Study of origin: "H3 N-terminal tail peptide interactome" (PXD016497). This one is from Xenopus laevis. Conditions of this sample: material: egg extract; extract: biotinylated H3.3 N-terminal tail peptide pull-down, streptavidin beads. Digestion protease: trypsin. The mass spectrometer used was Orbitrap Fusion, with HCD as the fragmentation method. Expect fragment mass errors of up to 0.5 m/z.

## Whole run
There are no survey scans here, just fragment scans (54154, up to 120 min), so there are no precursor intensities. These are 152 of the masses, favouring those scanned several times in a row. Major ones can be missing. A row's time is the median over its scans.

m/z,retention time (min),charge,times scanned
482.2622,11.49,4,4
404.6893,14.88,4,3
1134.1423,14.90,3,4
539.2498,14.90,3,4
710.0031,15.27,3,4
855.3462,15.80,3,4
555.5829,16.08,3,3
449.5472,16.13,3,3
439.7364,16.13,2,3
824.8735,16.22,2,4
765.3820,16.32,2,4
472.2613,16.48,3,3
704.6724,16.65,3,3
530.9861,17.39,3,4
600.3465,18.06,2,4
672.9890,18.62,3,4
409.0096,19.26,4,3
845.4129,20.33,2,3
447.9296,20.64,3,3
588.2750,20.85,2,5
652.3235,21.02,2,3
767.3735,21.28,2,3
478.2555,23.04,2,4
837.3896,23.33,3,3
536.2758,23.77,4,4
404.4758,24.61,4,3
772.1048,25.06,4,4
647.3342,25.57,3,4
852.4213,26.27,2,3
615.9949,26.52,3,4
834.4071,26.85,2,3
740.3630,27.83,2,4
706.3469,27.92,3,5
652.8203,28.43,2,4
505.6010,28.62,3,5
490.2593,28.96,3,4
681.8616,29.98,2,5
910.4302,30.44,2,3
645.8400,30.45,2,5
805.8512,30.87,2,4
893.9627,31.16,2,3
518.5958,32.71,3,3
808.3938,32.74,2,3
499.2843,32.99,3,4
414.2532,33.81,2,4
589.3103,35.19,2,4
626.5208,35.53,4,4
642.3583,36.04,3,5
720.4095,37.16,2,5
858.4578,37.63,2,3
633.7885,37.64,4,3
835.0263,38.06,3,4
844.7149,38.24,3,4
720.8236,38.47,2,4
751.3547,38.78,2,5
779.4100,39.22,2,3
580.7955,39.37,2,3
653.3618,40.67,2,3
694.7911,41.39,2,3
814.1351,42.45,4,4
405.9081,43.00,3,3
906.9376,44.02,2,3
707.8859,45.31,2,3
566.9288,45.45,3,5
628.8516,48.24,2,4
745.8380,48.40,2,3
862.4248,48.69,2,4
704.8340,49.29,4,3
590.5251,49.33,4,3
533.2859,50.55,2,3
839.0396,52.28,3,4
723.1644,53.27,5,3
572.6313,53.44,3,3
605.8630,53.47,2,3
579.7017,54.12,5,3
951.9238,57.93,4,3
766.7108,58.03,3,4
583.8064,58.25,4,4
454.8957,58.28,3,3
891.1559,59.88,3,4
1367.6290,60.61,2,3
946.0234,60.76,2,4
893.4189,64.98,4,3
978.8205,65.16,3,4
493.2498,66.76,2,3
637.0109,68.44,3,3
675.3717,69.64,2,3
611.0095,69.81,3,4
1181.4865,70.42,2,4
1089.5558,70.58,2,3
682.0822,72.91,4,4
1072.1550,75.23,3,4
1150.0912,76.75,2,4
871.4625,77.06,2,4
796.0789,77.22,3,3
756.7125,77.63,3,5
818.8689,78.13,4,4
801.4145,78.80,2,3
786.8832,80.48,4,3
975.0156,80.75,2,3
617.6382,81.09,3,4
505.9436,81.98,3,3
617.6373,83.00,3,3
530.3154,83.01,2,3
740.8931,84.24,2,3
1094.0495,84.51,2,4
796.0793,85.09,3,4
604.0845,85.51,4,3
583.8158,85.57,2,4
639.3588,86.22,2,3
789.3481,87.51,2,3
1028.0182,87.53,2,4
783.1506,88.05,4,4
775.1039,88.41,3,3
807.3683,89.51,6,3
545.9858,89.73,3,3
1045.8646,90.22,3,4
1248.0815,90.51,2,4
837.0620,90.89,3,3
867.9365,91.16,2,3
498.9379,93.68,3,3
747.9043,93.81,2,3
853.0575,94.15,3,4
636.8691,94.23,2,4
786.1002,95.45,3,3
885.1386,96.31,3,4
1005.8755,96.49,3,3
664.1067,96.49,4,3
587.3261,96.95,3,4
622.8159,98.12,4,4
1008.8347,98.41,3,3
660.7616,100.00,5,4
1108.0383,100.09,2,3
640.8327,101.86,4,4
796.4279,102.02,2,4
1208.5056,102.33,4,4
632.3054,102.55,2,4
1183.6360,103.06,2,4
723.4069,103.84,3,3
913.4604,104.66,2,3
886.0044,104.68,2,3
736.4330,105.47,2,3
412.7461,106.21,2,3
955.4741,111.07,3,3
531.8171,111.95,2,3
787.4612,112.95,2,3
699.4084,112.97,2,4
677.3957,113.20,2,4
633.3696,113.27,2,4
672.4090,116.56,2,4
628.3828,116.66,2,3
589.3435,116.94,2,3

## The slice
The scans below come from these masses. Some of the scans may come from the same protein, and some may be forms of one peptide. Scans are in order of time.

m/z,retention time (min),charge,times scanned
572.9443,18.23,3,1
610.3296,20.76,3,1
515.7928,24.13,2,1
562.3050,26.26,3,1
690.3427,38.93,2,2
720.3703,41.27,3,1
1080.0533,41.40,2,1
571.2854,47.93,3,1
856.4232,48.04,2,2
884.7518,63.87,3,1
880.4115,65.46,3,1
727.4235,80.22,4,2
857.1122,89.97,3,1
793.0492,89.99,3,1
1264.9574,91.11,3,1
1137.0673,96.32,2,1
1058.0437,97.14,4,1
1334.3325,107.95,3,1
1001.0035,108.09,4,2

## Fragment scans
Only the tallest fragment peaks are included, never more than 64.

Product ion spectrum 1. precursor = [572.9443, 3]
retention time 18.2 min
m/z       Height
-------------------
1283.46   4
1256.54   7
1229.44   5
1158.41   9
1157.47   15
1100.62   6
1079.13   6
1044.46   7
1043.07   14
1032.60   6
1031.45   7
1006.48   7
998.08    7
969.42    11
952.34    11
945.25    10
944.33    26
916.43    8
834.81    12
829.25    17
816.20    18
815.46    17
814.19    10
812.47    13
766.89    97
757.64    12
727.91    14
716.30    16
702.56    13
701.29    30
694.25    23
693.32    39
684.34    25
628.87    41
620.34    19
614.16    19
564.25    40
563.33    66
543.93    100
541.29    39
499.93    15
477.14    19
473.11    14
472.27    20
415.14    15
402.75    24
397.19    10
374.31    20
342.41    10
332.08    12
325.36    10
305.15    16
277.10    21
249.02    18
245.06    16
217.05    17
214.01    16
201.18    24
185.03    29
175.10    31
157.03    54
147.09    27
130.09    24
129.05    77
Annotation: 147.09 [y1+] | 305.15 [y3+] | 477.14 [y5+] | 614.16 [y6+] | 701.29 [y7+] | 829.25 [y8+] | 415.14 [y8++] | 277.10 [y8+++] | 944.33 [y9+] | 1157.47 [y11+] | 1256.54 [y12+] | 628.87 [y12++] | 693.32 [y13++] | 766.89 [y14++] | 815.46 [y15++] | 185.03 [b2+] | 332.08 [b3+] | 129.05 [y1-H2O+] | 217.05 [y2-NH3+] | 499.93 [b9-H2O++] | 157.03 [a2+] | 684.34 [y13-H2O++ or y7-NH3+] | 945.25 [y9+ isotope] | 1158.41 [y11+ isotope]
Proposed sequence: SPFEVNVDKSHGDASK
Assignment confidence: 99%
Protein: Filamin-A isoform X1 (LOC108699999, A0A8J1LP05)

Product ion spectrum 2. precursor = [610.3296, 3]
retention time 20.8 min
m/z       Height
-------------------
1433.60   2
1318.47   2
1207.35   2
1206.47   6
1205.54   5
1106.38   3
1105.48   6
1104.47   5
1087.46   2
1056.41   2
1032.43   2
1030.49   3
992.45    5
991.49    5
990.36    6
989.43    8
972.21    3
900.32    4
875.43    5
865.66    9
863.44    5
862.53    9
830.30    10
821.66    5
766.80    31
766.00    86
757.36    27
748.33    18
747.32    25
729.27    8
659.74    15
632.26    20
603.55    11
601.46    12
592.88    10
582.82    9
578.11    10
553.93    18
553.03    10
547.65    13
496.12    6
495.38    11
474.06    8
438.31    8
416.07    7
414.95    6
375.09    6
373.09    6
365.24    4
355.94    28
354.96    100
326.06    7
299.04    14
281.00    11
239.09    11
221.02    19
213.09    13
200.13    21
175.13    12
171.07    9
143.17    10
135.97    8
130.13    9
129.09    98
Annotation: 175.13 [y1+] | 375.09 [y3+] | 474.06 [y4+] | 632.26 [y6+] | 747.32 [y7+] | 875.43 [y8+] | 438.31 [y8++] | 989.43 [y9+] | 495.38 [y9++] | 1104.47 [y10+] | 553.03 [y10++] | 1205.54 [y11+] | 603.55 [y11++] | 1318.47 [y12+] | 659.74 [y12++] | 1433.60 [y13+] | 766.00 [y14++] | 830.30 [y15++] | 553.93 [y15+++] | 865.66 [y16++] | 171.07 [b2+] | 299.04 [b3+] | 729.27 [y7-H2O+] | 1087.46 [y10-NH3+] | 281.00 [b3-H2O+] | 143.17 [a2+] | 757.36 [y14-NH3++ or y14-H2O++] | 990.36 [y9+ isotope]
Proposed sequence: VAKPDITDNKDGTVTVR
Assignment confidence: 99%
Protein: Filamin-A isoform X1 (LOC108699999, A0A8J1LP05)

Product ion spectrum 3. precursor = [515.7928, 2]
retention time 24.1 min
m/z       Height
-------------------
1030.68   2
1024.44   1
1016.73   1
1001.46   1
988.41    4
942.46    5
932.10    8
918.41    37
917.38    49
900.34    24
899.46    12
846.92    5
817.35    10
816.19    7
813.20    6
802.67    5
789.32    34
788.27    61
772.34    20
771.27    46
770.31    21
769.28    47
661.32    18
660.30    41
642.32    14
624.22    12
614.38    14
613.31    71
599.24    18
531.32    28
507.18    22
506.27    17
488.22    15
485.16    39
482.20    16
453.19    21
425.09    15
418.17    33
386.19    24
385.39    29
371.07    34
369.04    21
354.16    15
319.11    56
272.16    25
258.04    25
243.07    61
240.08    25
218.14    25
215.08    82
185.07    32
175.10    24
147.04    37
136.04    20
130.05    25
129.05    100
Annotation: 147.04 [y1+] | 218.14 [y2+] | 319.11 [y3+] | 418.17 [y4+] | 531.32 [y5+] | 660.30 [y6+] | 788.27 [y7+] | 917.38 [y8+] | 243.07 [b2+] | 371.07 [b3+] | 613.31 [b5+] | 813.20 [b7+] | 129.05 [y1-H2O+] | 642.32 [y6-H2O+] | 899.46 [y8-H2O+] | 900.34 [y8-NH3+] | 354.16 [b3-NH3+] | 482.20 [b4-H2O+] | 215.08 [a2+] | 614.38 [b5+ isotope] | 661.32 [y6+ isotope] | 789.32 [y7+ isotope] | 918.41 [y8+ isotope]
Proposed sequence: IEQELVTAK
Assignment confidence: 99%
Protein: Charged multivesicular body protein 4b (chmp4b, Q5XGW6)

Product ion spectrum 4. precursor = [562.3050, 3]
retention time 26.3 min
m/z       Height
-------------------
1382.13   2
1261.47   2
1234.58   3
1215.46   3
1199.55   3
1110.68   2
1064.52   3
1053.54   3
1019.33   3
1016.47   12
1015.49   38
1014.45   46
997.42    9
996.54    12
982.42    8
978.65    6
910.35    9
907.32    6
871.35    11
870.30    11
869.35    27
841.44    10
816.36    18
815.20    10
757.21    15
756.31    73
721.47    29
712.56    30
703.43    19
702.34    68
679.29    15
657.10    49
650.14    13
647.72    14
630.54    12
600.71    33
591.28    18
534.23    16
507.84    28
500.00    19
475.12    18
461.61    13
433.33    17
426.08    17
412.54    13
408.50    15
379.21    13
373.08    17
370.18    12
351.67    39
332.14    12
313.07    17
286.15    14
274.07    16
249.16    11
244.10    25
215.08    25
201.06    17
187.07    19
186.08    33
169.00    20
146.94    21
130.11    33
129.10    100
Annotation: 146.94 [y1+] | 332.14 [y3+] | 679.29 [y6+] | 816.36 [y7+] | 1014.45 [y9+] | 507.84 [y9++] | 1199.55 [y11+] | 600.71 [y11++] | 657.10 [y12++] | 721.47 [y13++] | 244.10 [b3+] | 373.08 [b4+] | 869.35 [b9+] | 129.10 [y1-H2O+] | 201.06 [y2-NH3+] | 591.28 [y11-H2O++] | 712.56 [y13-H2O++] | 870.30 [b9+ isotope]
Proposed sequence: SGVEIGKPTHFTVNAK
Assignment confidence: 99%
Protein: Filamin-A isoform X1 (LOC108699999, A0A8J1LP05)

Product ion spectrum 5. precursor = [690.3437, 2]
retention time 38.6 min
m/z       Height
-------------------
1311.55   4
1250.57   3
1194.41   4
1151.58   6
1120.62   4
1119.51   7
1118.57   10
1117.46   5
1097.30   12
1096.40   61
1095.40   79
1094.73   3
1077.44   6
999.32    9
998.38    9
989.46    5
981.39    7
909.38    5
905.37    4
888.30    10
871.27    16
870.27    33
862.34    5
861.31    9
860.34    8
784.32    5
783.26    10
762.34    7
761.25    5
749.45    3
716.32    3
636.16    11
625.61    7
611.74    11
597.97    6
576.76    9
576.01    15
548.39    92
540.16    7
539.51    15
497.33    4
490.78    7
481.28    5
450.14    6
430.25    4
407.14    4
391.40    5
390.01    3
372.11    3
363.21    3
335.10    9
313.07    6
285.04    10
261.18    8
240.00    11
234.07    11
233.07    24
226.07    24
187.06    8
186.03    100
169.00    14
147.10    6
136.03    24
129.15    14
Annotation: 147.10 [y1+] | 234.07 [y2+] | 335.10 [y3+] | 450.14 [y4+] | 636.16 [y6+] | 783.26 [y7+] | 870.27 [y8+] | 998.38 [y9+] | 1095.40 [y10+] | 548.39 [y10++] | 1194.41 [y11+] | 186.03 [b2+] | 285.04 [b3+] | 981.39 [y9-NH3+] | 1077.44 [y10-H2O+] | 169.00 [b2-NH3+] | 716.32 [a7+] | 784.32 [y7+ isotope] | 871.27 [y8+ isotope] | 1096.40 [y10+ isotope]
Proposed sequence: ANVPQSFSVDTSK
Assignment confidence: 99%
Protein: Filamin-A isoform X1 (LOC108699999, A0A8J1LP05)

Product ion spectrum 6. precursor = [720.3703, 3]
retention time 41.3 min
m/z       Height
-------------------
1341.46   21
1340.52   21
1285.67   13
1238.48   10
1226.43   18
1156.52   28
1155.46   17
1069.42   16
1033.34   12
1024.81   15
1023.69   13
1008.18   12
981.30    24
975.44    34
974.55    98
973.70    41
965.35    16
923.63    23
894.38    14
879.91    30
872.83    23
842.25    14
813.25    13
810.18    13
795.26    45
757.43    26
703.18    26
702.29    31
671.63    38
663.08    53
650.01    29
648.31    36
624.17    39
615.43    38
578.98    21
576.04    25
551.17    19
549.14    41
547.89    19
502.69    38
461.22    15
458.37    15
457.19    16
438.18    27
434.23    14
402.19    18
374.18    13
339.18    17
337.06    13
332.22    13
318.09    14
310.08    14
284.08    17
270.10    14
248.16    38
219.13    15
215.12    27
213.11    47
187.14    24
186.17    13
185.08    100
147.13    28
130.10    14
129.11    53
Annotation: 147.13 [y1+] | 248.16 [y2+] | 434.23 [y4+] | 549.14 [y5+] | 648.31 [y6+] | 795.26 [y7+] | 894.38 [y8+] | 1155.46 [y11+] | 879.91 [y16++] | 923.63 [y17++] | 973.70 [y18++] | 1023.69 [y19++] | 213.11 [b2+] | 270.10 [b5++] | 438.18 [b8++] | 502.69 [b9++] | 576.04 [b16+++] | 671.63 [b19+++] | 129.11 [y1-H2O+] | 624.17 [b12-H2O++] | 185.08 [a2+]
Proposed sequence: LVTSHSLHESSSVFVDSVTK
Assignment confidence: 99%
Protein: Filamin-A isoform X1 (LOC108699999, A0A8J1LP05)

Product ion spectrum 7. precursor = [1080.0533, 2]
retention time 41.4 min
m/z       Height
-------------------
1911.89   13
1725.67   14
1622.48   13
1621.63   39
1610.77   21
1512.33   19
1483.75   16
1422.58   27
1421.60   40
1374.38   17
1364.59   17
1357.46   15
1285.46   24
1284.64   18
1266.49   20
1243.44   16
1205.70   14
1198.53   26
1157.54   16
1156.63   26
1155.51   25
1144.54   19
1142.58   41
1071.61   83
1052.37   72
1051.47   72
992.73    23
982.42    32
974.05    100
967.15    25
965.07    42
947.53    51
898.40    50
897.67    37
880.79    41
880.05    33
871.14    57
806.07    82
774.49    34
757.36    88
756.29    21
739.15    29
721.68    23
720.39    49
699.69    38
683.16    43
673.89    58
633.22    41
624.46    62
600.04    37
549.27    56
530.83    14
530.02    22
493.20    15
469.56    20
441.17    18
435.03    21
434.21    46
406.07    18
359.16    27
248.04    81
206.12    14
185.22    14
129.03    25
The same neutral mass as scan 6, in a different charge state and at about the same time. The peaks in common include that scan's y2+, y4+, y5+, y11+, y16++ and y18++.
Annotation: 248.04 [y2+] | 434.21 [y4+] | 549.27 [y5+] | 1155.51 [y11+] | 1284.64 [y12+] | 1421.60 [y13+] | 1621.63 [y15+] | 880.05 [y16++] | 974.05 [y18++] | 633.22 [b12++] | 1364.59 [b13+] | 756.29 [b14++] | 1610.77 [b15+] | 806.07 [b15++] | 1725.67 [b16+] | 1911.89 [b18+] | 129.03 [y1-H2O+] | 1051.47 [y10-NH3+] | 1266.49 [y12-H2O+] | 720.39 [b7-H2O+] | 185.22 [a2+] | 1422.58 [y13+ isotope] | 1622.48 [y15+ isotope]
Proposed sequence: LVTSHSLHESSSVFVDSVTK
Assignment confidence: 99%
Protein: Filamin-A isoform X1 (LOC108699999, A0A8J1LP05)

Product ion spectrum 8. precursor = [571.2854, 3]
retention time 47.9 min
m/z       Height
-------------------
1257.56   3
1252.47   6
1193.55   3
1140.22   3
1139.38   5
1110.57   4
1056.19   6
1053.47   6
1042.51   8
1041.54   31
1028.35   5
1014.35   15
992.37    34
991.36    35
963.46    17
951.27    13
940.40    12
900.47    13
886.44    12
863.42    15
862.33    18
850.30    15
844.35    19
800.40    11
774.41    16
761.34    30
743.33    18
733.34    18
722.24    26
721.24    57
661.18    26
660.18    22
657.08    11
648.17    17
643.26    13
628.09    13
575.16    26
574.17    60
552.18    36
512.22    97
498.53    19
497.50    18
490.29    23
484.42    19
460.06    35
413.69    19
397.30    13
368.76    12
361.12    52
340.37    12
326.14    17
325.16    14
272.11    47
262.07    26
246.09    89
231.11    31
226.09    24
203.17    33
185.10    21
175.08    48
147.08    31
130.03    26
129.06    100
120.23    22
Annotation: 175.08 [y1+] | 246.09 [y2+] | 361.12 [y3+] | 460.06 [y4+] | 574.17 [y5+] | 721.24 [y6+] | 850.30 [y7+] | 951.27 [y8+] | 552.18 [y14+++] | 660.18 [b6+] | 761.34 [b7+] | 862.33 [b8+] | 991.36 [b9+] | 643.26 [b6-NH3+] | 844.35 [b8-H2O+] | 129.06 [a2+] | 231.11 [b4++ or y4++] | 575.16 [y5+ isotope] | 722.24 [y6+ isotope]
Proposed sequence: GVFREATTEFNVDAR
Assignment confidence: 99%
Protein: Filamin-A isoform X1 (LOC108699999, A0A8J1LP05)

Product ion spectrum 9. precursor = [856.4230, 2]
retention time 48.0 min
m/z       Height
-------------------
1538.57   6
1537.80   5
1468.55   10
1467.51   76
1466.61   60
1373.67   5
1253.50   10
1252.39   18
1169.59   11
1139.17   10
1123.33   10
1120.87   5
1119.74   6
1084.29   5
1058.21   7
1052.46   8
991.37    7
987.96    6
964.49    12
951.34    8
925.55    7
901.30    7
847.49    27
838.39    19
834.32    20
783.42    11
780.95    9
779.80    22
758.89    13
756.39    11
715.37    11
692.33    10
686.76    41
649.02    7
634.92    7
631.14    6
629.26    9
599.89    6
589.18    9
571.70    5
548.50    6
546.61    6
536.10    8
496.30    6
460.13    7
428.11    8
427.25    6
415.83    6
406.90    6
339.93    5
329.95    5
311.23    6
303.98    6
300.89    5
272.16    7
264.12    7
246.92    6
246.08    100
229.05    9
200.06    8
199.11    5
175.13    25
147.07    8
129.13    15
Same neutral mass as scan 8, in a different charge state and at about the same time. The peaks in common include that scan's b9+, y1+, y2+ and y8+.
Annotation: 175.13 [y1+] | 246.08 [y2+] | 951.34 [y8+] | 1052.46 [y9+] | 1123.33 [y10+] | 303.98 [b3+] | 589.18 [b5+] | 991.37 [b9+] | 1466.61 [b13+] | 229.05 [y2-NH3+] | 1538.57 [y13-NH3+] | 129.13 [a2+] | 834.32 [a8+] | 1252.39 [y11+ or b11+] | 847.49 [precursor-H2O++]
Proposed sequence: GVFREATTEFNVDAR
Assignment confidence: 99%
Protein: Filamin-A isoform X1 (LOC108699999, A0A8J1LP05)

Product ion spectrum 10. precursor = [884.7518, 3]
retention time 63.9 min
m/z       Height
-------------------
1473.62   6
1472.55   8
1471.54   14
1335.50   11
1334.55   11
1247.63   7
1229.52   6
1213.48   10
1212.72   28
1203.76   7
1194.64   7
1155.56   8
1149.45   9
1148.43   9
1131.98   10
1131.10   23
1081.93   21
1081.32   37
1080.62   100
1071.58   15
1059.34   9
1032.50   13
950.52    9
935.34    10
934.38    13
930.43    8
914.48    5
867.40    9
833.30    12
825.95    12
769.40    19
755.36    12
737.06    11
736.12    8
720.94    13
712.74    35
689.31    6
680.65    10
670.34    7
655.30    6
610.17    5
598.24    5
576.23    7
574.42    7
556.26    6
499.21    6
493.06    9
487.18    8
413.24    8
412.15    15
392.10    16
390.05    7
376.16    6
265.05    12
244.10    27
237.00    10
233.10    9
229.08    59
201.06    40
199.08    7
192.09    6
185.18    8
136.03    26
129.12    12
Annotation: 244.10 [y2+] | 412.15 [y4+] | 499.21 [y5+] | 556.26 [y6+] | 670.34 [y7+] | 833.30 [y8+] | 934.38 [y9+] | 1148.43 [y11+] | 1247.63 [y12+] | 1334.55 [y13+] | 1471.54 [y14+] | 736.12 [y14++] | 950.52 [y18++] | 1080.62 [y20++] | 720.94 [y20+++] | 1131.10 [y21++] | 1212.72 [y22++] | 229.08 [b2+] | 392.10 [b3+] | 493.06 [b4+] | 1229.52 [y12-H2O+] | 1071.58 [y20-H2O++] | 201.06 [a2+] | 136.03 [immonium Y] | 1335.50 [y13+ isotope] | 1472.55 [y14+ isotope]
Proposed sequence: VEYTPYEEGIHSVDVTYNGSPAPK
Assignment confidence: 99%
Protein: Filamin-A isoform X1 (LOC108699999, A0A8J1LP05)

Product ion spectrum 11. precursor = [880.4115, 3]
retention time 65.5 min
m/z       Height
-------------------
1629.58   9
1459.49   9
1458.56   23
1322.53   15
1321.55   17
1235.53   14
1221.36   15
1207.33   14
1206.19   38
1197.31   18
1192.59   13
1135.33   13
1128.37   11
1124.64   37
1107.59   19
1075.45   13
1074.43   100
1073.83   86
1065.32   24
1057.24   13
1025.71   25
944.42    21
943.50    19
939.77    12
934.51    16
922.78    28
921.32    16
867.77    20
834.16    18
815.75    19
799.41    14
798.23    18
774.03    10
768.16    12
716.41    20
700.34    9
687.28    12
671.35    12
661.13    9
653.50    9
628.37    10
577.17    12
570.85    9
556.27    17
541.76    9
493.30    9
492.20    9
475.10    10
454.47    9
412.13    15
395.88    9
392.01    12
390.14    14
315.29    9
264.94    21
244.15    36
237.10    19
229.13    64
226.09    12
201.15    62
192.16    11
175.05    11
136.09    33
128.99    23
Annotation: 244.15 [y2+] | 315.29 [y3+] | 412.13 [y4+] | 556.27 [y6+] | 671.35 [y7+] | 834.16 [y8+] | 921.32 [y9+] | 1135.33 [y11+] | 1321.55 [y13+] | 661.13 [y13++] | 1458.56 [y14+] | 944.42 [y18++] | 1025.71 [y19++] | 1074.43 [y20++] | 716.41 [y20+++] | 1124.64 [y21++] | 1206.19 [y22++] | 229.13 [b2+] | 392.01 [b3+] | 128.99 [y1-H2O+] | 226.09 [y2-H2O+] | 475.10 [b4-H2O+] | 201.15 [a2+] | 136.09 [immonium Y] | 1322.53 [y13+ isotope] | 1459.49 [y14+ isotope]
Proposed sequence: VEYTPYEEGIHSVDVSYDGSPAPK
Assignment confidence: 99%
Protein: a variant or close relative of Filamin-A isoform X1 (LOC108699999, A0A8J1LP05)

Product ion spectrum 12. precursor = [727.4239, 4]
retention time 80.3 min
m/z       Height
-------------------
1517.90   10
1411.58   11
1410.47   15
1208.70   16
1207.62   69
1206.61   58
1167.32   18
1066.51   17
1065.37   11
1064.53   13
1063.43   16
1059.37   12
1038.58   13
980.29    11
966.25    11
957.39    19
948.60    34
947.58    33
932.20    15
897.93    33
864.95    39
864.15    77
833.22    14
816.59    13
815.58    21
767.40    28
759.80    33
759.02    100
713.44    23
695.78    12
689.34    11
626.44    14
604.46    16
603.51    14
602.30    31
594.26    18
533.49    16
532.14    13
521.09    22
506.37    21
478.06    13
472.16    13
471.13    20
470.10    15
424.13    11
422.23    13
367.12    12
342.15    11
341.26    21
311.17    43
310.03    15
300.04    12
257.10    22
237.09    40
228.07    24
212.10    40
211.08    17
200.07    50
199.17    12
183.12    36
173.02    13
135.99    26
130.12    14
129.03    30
Annotation: 471.13 [y4+] | 767.40 [y7+] | 1038.58 [y10+] | 1206.61 [y12+] | 759.02 [y15++] | 506.37 [y15+++] | 815.58 [y16++] | 864.15 [y17++] | 228.07 [b2+] | 341.26 [b3+] | 470.10 [b4+] | 980.29 [b9+] | 129.03 [y1-H2O+] | 257.10 [y2-H2O+] | 211.08 [b2-NH3+] | 1063.43 [b10-H2O+] | 200.07 [a2+] | 1064.53 [b10-H2O+ isotope]
Proposed sequence: NLLEVQGPETVPLPNVPAASLPAKPVKK
Assignment confidence: 90%
Protein: Charged multivesicular body protein 4b (chmp4b, Q5XGW6)

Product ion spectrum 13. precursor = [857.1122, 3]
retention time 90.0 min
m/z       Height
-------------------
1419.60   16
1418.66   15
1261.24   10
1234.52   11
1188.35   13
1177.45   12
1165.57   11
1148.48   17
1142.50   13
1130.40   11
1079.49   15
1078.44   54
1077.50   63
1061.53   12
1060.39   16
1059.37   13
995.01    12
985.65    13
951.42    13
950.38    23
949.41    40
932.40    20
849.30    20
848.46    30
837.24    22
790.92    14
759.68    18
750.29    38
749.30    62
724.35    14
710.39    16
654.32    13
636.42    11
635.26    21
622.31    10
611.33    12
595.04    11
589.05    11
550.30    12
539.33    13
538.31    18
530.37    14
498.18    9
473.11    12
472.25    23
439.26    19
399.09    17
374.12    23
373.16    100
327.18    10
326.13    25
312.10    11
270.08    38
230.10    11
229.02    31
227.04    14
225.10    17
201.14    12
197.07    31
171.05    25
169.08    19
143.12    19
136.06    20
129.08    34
Annotation: 373.16 [y3+] | 472.25 [y4+] | 635.26 [y5+] | 749.30 [y6+] | 848.46 [y7+] | 949.41 [y8+] | 1077.50 [y9+] | 589.05 [y10++] | 759.68 [y14++] | 171.05 [b2+] | 270.08 [b3+] | 399.09 [b4+] | 724.35 [b7+] | 1165.57 [b11+] | 932.40 [y8-NH3+] | 1148.48 [b11-NH3+] | 143.12 [a2+] | 136.06 [immonium Y] | 374.12 [y3+ isotope] | 636.42 [y5+ isotope] | 750.29 [y6+ isotope] | 849.30 [y7+ isotope] | 950.38 [y8+ isotope] | 1078.44 [y9+ isotope]
Proposed sequence: GIVEPVEIVDNGNGVQTVNYVPTR
Assignment confidence: 95%
Protein: Filamin-A isoform X1 (LOC108699999, A0A8J1LP05)

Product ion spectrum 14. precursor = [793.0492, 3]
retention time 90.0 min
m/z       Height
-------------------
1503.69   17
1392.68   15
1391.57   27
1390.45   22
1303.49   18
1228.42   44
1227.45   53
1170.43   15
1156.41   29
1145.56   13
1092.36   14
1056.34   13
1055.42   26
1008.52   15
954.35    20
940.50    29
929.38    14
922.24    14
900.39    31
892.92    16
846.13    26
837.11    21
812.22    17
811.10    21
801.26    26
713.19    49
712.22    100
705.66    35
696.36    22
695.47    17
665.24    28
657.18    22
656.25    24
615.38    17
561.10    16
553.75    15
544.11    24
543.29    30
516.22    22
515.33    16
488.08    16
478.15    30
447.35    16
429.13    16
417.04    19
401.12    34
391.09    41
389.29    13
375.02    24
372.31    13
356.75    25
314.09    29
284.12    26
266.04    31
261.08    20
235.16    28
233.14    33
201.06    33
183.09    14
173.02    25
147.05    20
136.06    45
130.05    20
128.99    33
Annotation: 147.05 [y1+] | 391.09 [y3+] | 478.15 [y4+] | 712.22 [y6+] | 356.75 [y6++] | 940.50 [y8+] | 1055.42 [y9+] | 1170.43 [y10+] | 1227.45 [y11+] | 1390.45 [y12+] | 1503.69 [y13+] | 284.12 [b3+] | 561.10 [b5+] | 128.99 [y1-H2O+] | 266.04 [b3-H2O+] | 429.13 [b4-H2O+] | 656.25 [b6-H2O+] | 136.06 [immonium Y] | 713.19 [y6+ isotope] | 1056.34 [y9+ isotope] | 1228.42 [y11+ isotope]
Proposed sequence: EGPYNISLLYGDDEVPHSPFK
Assignment confidence: 99%
Protein: Filamin-A isoform X1 (LOC108699999, A0A8J1LP05)

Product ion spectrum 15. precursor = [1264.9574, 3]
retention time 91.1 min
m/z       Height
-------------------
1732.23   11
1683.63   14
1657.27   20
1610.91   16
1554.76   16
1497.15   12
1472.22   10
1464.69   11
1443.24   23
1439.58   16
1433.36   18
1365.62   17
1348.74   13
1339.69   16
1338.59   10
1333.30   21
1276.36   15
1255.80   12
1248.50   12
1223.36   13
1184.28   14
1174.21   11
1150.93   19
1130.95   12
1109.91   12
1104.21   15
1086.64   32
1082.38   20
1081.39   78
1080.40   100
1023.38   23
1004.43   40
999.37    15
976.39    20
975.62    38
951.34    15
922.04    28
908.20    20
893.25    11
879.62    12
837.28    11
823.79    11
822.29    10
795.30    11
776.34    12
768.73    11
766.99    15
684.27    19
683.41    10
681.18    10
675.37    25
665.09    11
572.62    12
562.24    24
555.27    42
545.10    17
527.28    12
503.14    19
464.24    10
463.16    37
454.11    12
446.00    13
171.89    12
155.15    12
Annotation: 463.16 [y4+] | 562.24 [y5+] | 675.37 [y6+] | 822.29 [y7+] | 951.34 [y8+] | 1338.59 [y13+] | 1439.58 [y14+] | 975.62 [y20++] | 1004.43 [y21++] | 1683.63 [y35++] | 555.27 [b5+] | 837.28 [b8+] | 1080.40 [b11+] | 1365.62 [b14+] | 683.41 [b14++] | 1464.69 [b15+] | 776.34 [b16++] | 922.04 [b19++] | 999.37 [b21++] | 527.28 [a5+] | 464.24 [y4+ isotope] | 1081.39 [b11+ isotope]
Proposed sequence: IRVGEPGQAGDPGMVSAYGPGLEGGTTGSAAEFIVNTTK isolated at M+1
Assignment confidence: 65%
Runners-up: IRVGEPGQAGDPGMVSAYGAGLEGGTTGNAAEFIVNTTK, 20%

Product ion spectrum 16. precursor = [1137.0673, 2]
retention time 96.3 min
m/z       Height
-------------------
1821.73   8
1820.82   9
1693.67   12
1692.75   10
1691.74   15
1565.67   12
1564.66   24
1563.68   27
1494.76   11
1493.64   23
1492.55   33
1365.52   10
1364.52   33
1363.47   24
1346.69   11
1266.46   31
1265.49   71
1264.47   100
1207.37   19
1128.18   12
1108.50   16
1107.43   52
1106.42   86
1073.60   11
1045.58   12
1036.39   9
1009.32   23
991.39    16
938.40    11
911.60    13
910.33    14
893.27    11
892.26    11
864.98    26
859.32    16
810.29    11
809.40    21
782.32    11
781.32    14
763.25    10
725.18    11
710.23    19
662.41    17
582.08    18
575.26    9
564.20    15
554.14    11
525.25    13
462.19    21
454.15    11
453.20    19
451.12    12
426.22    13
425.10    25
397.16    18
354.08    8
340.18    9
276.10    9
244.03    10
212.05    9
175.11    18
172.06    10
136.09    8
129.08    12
Annotation: 175.11 [y1+] | 276.10 [y2+] | 462.19 [y3+] | 575.26 [y4+] | 662.41 [y5+] | 809.40 [y6+] | 938.40 [y7+] | 1106.42 [y9+] | 1207.37 [y10+] | 1264.47 [y11+] | 1363.47 [y12+] | 1492.55 [y13+] | 1563.68 [y14+] | 1691.74 [y15+] | 1820.82 [y16+] | 129.08 [b2+] | 340.18 [b5+] | 453.20 [b6+] | 582.08 [b7+] | 710.23 [b8+] | 781.32 [b9+] | 910.33 [b10+] | 564.20 [b7-H2O+] | 763.25 [b9-H2O+] | 892.26 [b10-H2O+] | 893.27 [b10-NH3+] | 425.10 [a6+] | 554.14 [a7+] | 991.39 [b11-H2O+ or y8-H2O+] | 1009.32 [y8+ or b11+] | 1128.18 [precursor-H2O++] | 810.29 [y6+ isotope] | 1107.43 [y9+ isotope] | 1265.49 [y11+ isotope] | 1493.64 [y13+ isotope] | 1564.66 [y14+ isotope] | 1692.75 [y15+ isotope] | 1821.73 [y16+ isotope]
Proposed sequence: AGGPGLEQAEVGTPAEFSIWTR
Assignment confidence: 99%
Protein: Filamin-A isoform X1 (LOC108699999, A0A8J1LP05)

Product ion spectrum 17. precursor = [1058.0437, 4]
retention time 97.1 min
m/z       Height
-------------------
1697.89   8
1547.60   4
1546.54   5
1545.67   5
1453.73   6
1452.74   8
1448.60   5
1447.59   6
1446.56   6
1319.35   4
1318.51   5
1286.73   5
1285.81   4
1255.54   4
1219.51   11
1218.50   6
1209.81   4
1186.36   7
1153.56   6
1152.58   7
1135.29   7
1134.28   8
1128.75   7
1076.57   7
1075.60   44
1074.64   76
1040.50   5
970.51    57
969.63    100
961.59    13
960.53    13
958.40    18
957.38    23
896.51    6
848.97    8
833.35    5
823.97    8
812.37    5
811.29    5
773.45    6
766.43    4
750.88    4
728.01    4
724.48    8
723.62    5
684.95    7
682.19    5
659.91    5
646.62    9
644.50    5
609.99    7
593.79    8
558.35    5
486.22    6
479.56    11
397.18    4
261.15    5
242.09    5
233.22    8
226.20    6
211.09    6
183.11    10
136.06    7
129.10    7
Annotation: 558.35 [y5+] | 957.38 [y9+] | 479.56 [y9++] | 1452.74 [y14+] | 848.97 [y16++] | 969.63 [y19++] | 646.62 [y19+++] | 1074.64 [y21++] | 1152.58 [y23++] | 261.15 [b2+] | 1218.50 [b10+] | 609.99 [b10++] | 1446.56 [b12+] | 1545.67 [b13+] | 823.97 [b14++] | 129.10 [y1-H2O+] | 960.53 [y19-H2O++] | 233.22 [a2+] | 136.06 [immonium Y] | 958.40 [y9+ isotope] | 1447.59 [b12+ isotope] | 1453.73 [y14+ isotope] | 1546.54 [b13+ isotope]
Proposed sequence: FIPREEGPYEVEVTYDGVPIPGSPFPVEAVPSTNPSKVK isolated at M+1
Assignment confidence: 90%
Protein: Filamin-A isoform X1 (LOC108699999, A0A8J1LP05)

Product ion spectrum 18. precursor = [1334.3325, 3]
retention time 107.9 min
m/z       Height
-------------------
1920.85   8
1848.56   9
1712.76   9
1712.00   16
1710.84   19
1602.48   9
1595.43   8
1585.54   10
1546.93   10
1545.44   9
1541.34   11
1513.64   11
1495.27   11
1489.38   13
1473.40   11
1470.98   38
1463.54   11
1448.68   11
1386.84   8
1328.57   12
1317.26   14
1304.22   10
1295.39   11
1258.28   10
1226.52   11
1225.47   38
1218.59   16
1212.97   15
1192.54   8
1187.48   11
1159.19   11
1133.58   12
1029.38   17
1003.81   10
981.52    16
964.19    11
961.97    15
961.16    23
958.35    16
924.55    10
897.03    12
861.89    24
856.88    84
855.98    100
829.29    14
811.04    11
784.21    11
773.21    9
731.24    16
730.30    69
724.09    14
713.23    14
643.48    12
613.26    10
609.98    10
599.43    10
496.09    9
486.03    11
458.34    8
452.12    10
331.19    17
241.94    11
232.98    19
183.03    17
Annotation: 331.19 [y3+] | 730.30 [y7+] | 1029.38 [y10+] | 1225.47 [y12+] | 613.26 [y12++] | 1710.84 [y17+] | 855.98 [y17++] | 1920.85 [y19+] | 961.16 [y19++] | 1218.59 [b10+] | 609.98 [b10++] | 724.09 [b12++] | 773.21 [b13++] | 713.23 [y7-NH3+] | 496.09 [b4-H2O+] | 232.98 [a2+] | 829.29 [y8+ or b7+] | 1328.57 [precursor-H2O+++] | 731.24 [y7+ isotope] | 1226.52 [y12+ isotope] | 1712.00 [y17+ isotope]
Proposed sequence: FIPREEGPYEVEVTYDGVPIPGSPFPVEAVPSTNPSK
Assignment confidence: 90%
Protein: Filamin-A isoform X1 (LOC108699999, A0A8J1LP05)

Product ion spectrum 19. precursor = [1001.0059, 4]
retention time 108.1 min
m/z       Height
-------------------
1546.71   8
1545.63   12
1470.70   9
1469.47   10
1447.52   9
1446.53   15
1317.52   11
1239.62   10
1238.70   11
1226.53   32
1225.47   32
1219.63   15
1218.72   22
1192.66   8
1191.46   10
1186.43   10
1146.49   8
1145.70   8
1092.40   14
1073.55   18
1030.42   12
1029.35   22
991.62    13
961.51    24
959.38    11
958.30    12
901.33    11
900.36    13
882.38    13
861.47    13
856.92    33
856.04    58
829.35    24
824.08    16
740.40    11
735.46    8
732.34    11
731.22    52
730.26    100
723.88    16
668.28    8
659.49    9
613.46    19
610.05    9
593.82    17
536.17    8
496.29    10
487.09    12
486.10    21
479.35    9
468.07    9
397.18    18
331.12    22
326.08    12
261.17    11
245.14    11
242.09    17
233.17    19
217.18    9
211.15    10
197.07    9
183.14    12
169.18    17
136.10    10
The same neutral mass as scan 18, at another charge and at about the same time. Recurring here: that scan's b12++, y3+, y7+, y10+, y12+, y12++ and y17++.
Annotation: 331.12 [y3+] | 730.26 [y7+] | 900.36 [y9+] | 1029.35 [y10+] | 1225.47 [y12+] | 613.46 [y12++] | 735.46 [y14++] | 856.04 [y17++] | 261.17 [b2+] | 1317.52 [b11+] | 659.49 [b11++] | 1446.53 [b12+] | 723.88 [b12++] | 1545.63 [b13+] | 824.08 [b14++] | 991.62 [b17++] | 1146.49 [b20++] | 882.38 [y9-H2O+] | 496.29 [b4-H2O+] | 829.35 [y8+ or b7+] | 136.10 [immonium Y] | 731.22 [y7+ isotope] | 1030.42 [y10+ isotope] | 1447.52 [b12+ isotope] | 1546.71 [b13+ isotope]
Proposed sequence: FIPREEGPYEVEVTYDGVPIPGSPFPVEAVPSTNPSK
Assignment confidence: 90%
Protein: Filamin-A isoform X1 (LOC108699999, A0A8J1LP05)

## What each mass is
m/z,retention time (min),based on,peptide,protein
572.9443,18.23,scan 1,SPFEVNVDKSHGDASK,Filamin-A isoform X1 (A0A8J1LP05)
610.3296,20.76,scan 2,VAKPDITDNKDGTVTVR,Filamin-A isoform X1 (A0A8J1LP05)
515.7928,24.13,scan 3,IEQELVTAK,chmp4b
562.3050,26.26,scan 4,SGVEIGKPTHFTVNAK,Filamin-A isoform X1 (A0A8J1LP05)
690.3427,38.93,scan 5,ANVPQSFSVDTSK,Filamin-A isoform X1 (A0A8J1LP05)
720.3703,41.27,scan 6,LVTSHSLHESSSVFVDSVTK,Filamin-A isoform X1 (A0A8J1LP05)
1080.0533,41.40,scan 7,LVTSHSLHESSSVFVDSVTK,Filamin-A isoform X1 (A0A8J1LP05)
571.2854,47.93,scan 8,GVFREATTEFNVDAR,Filamin-A isoform X1 (A0A8J1LP05)
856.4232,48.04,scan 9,GVFREATTEFNVDAR,Filamin-A isoform X1 (A0A8J1LP05)
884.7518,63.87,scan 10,VEYTPYEEGIHSVDVTYNGSPAPK,Filamin-A isoform X1 (A0A8J1LP05)
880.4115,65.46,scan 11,VEYTPYEEGIHSVDVSYDGSPAPK,a variant or close relative of Filamin-A isoform X1 (A0A8J1LP05)
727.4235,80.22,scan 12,NLLEVQGPETVPLPNVPAASLPAKPVKK,chmp4b
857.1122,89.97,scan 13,GIVEPVEIVDNGNGVQTVNYVPTR,Filamin-A isoform X1 (A0A8J1LP05)
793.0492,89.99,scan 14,EGPYNISLLYGDDEVPHSPFK,Filamin-A isoform X1 (A0A8J1LP05)
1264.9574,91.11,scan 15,IRVGEPGQAGDPGMVSAYGPGLEGGTTGSAAEFIVNTTK isolated at M+1 (uncertain),-
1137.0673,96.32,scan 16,AGGPGLEQAEVGTPAEFSIWTR,Filamin-A isoform X1 (A0A8J1LP05)
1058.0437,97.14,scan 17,FIPREEGPYEVEVTYDGVPIPGSPFPVEAVPSTNPSKVK isolated at M+1,Filamin-A isoform X1 (A0A8J1LP05)
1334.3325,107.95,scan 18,FIPREEGPYEVEVTYDGVPIPGSPFPVEAVPSTNPSK,Filamin-A isoform X1 (A0A8J1LP05)
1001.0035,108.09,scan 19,FIPREEGPYEVEVTYDGVPIPGSPFPVEAVPSTNPSK,Filamin-A isoform X1 (A0A8J1LP05)

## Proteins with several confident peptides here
- Scans 1, 2, 4, 5, 6, 7, 8, 9, 10, 11, 13, 14, 16, 17, 18 and 19: 13 peptides of Filamin-A isoform X1 (LOC108699999, A0A8J1LP05) or of its close relatives.
- Scans 3 and 12: 2 peptides of Charged multivesicular body protein 4b (chmp4b, Q5XGW6). These scans cover residues 45-53 and 177-204 of its 222 residues.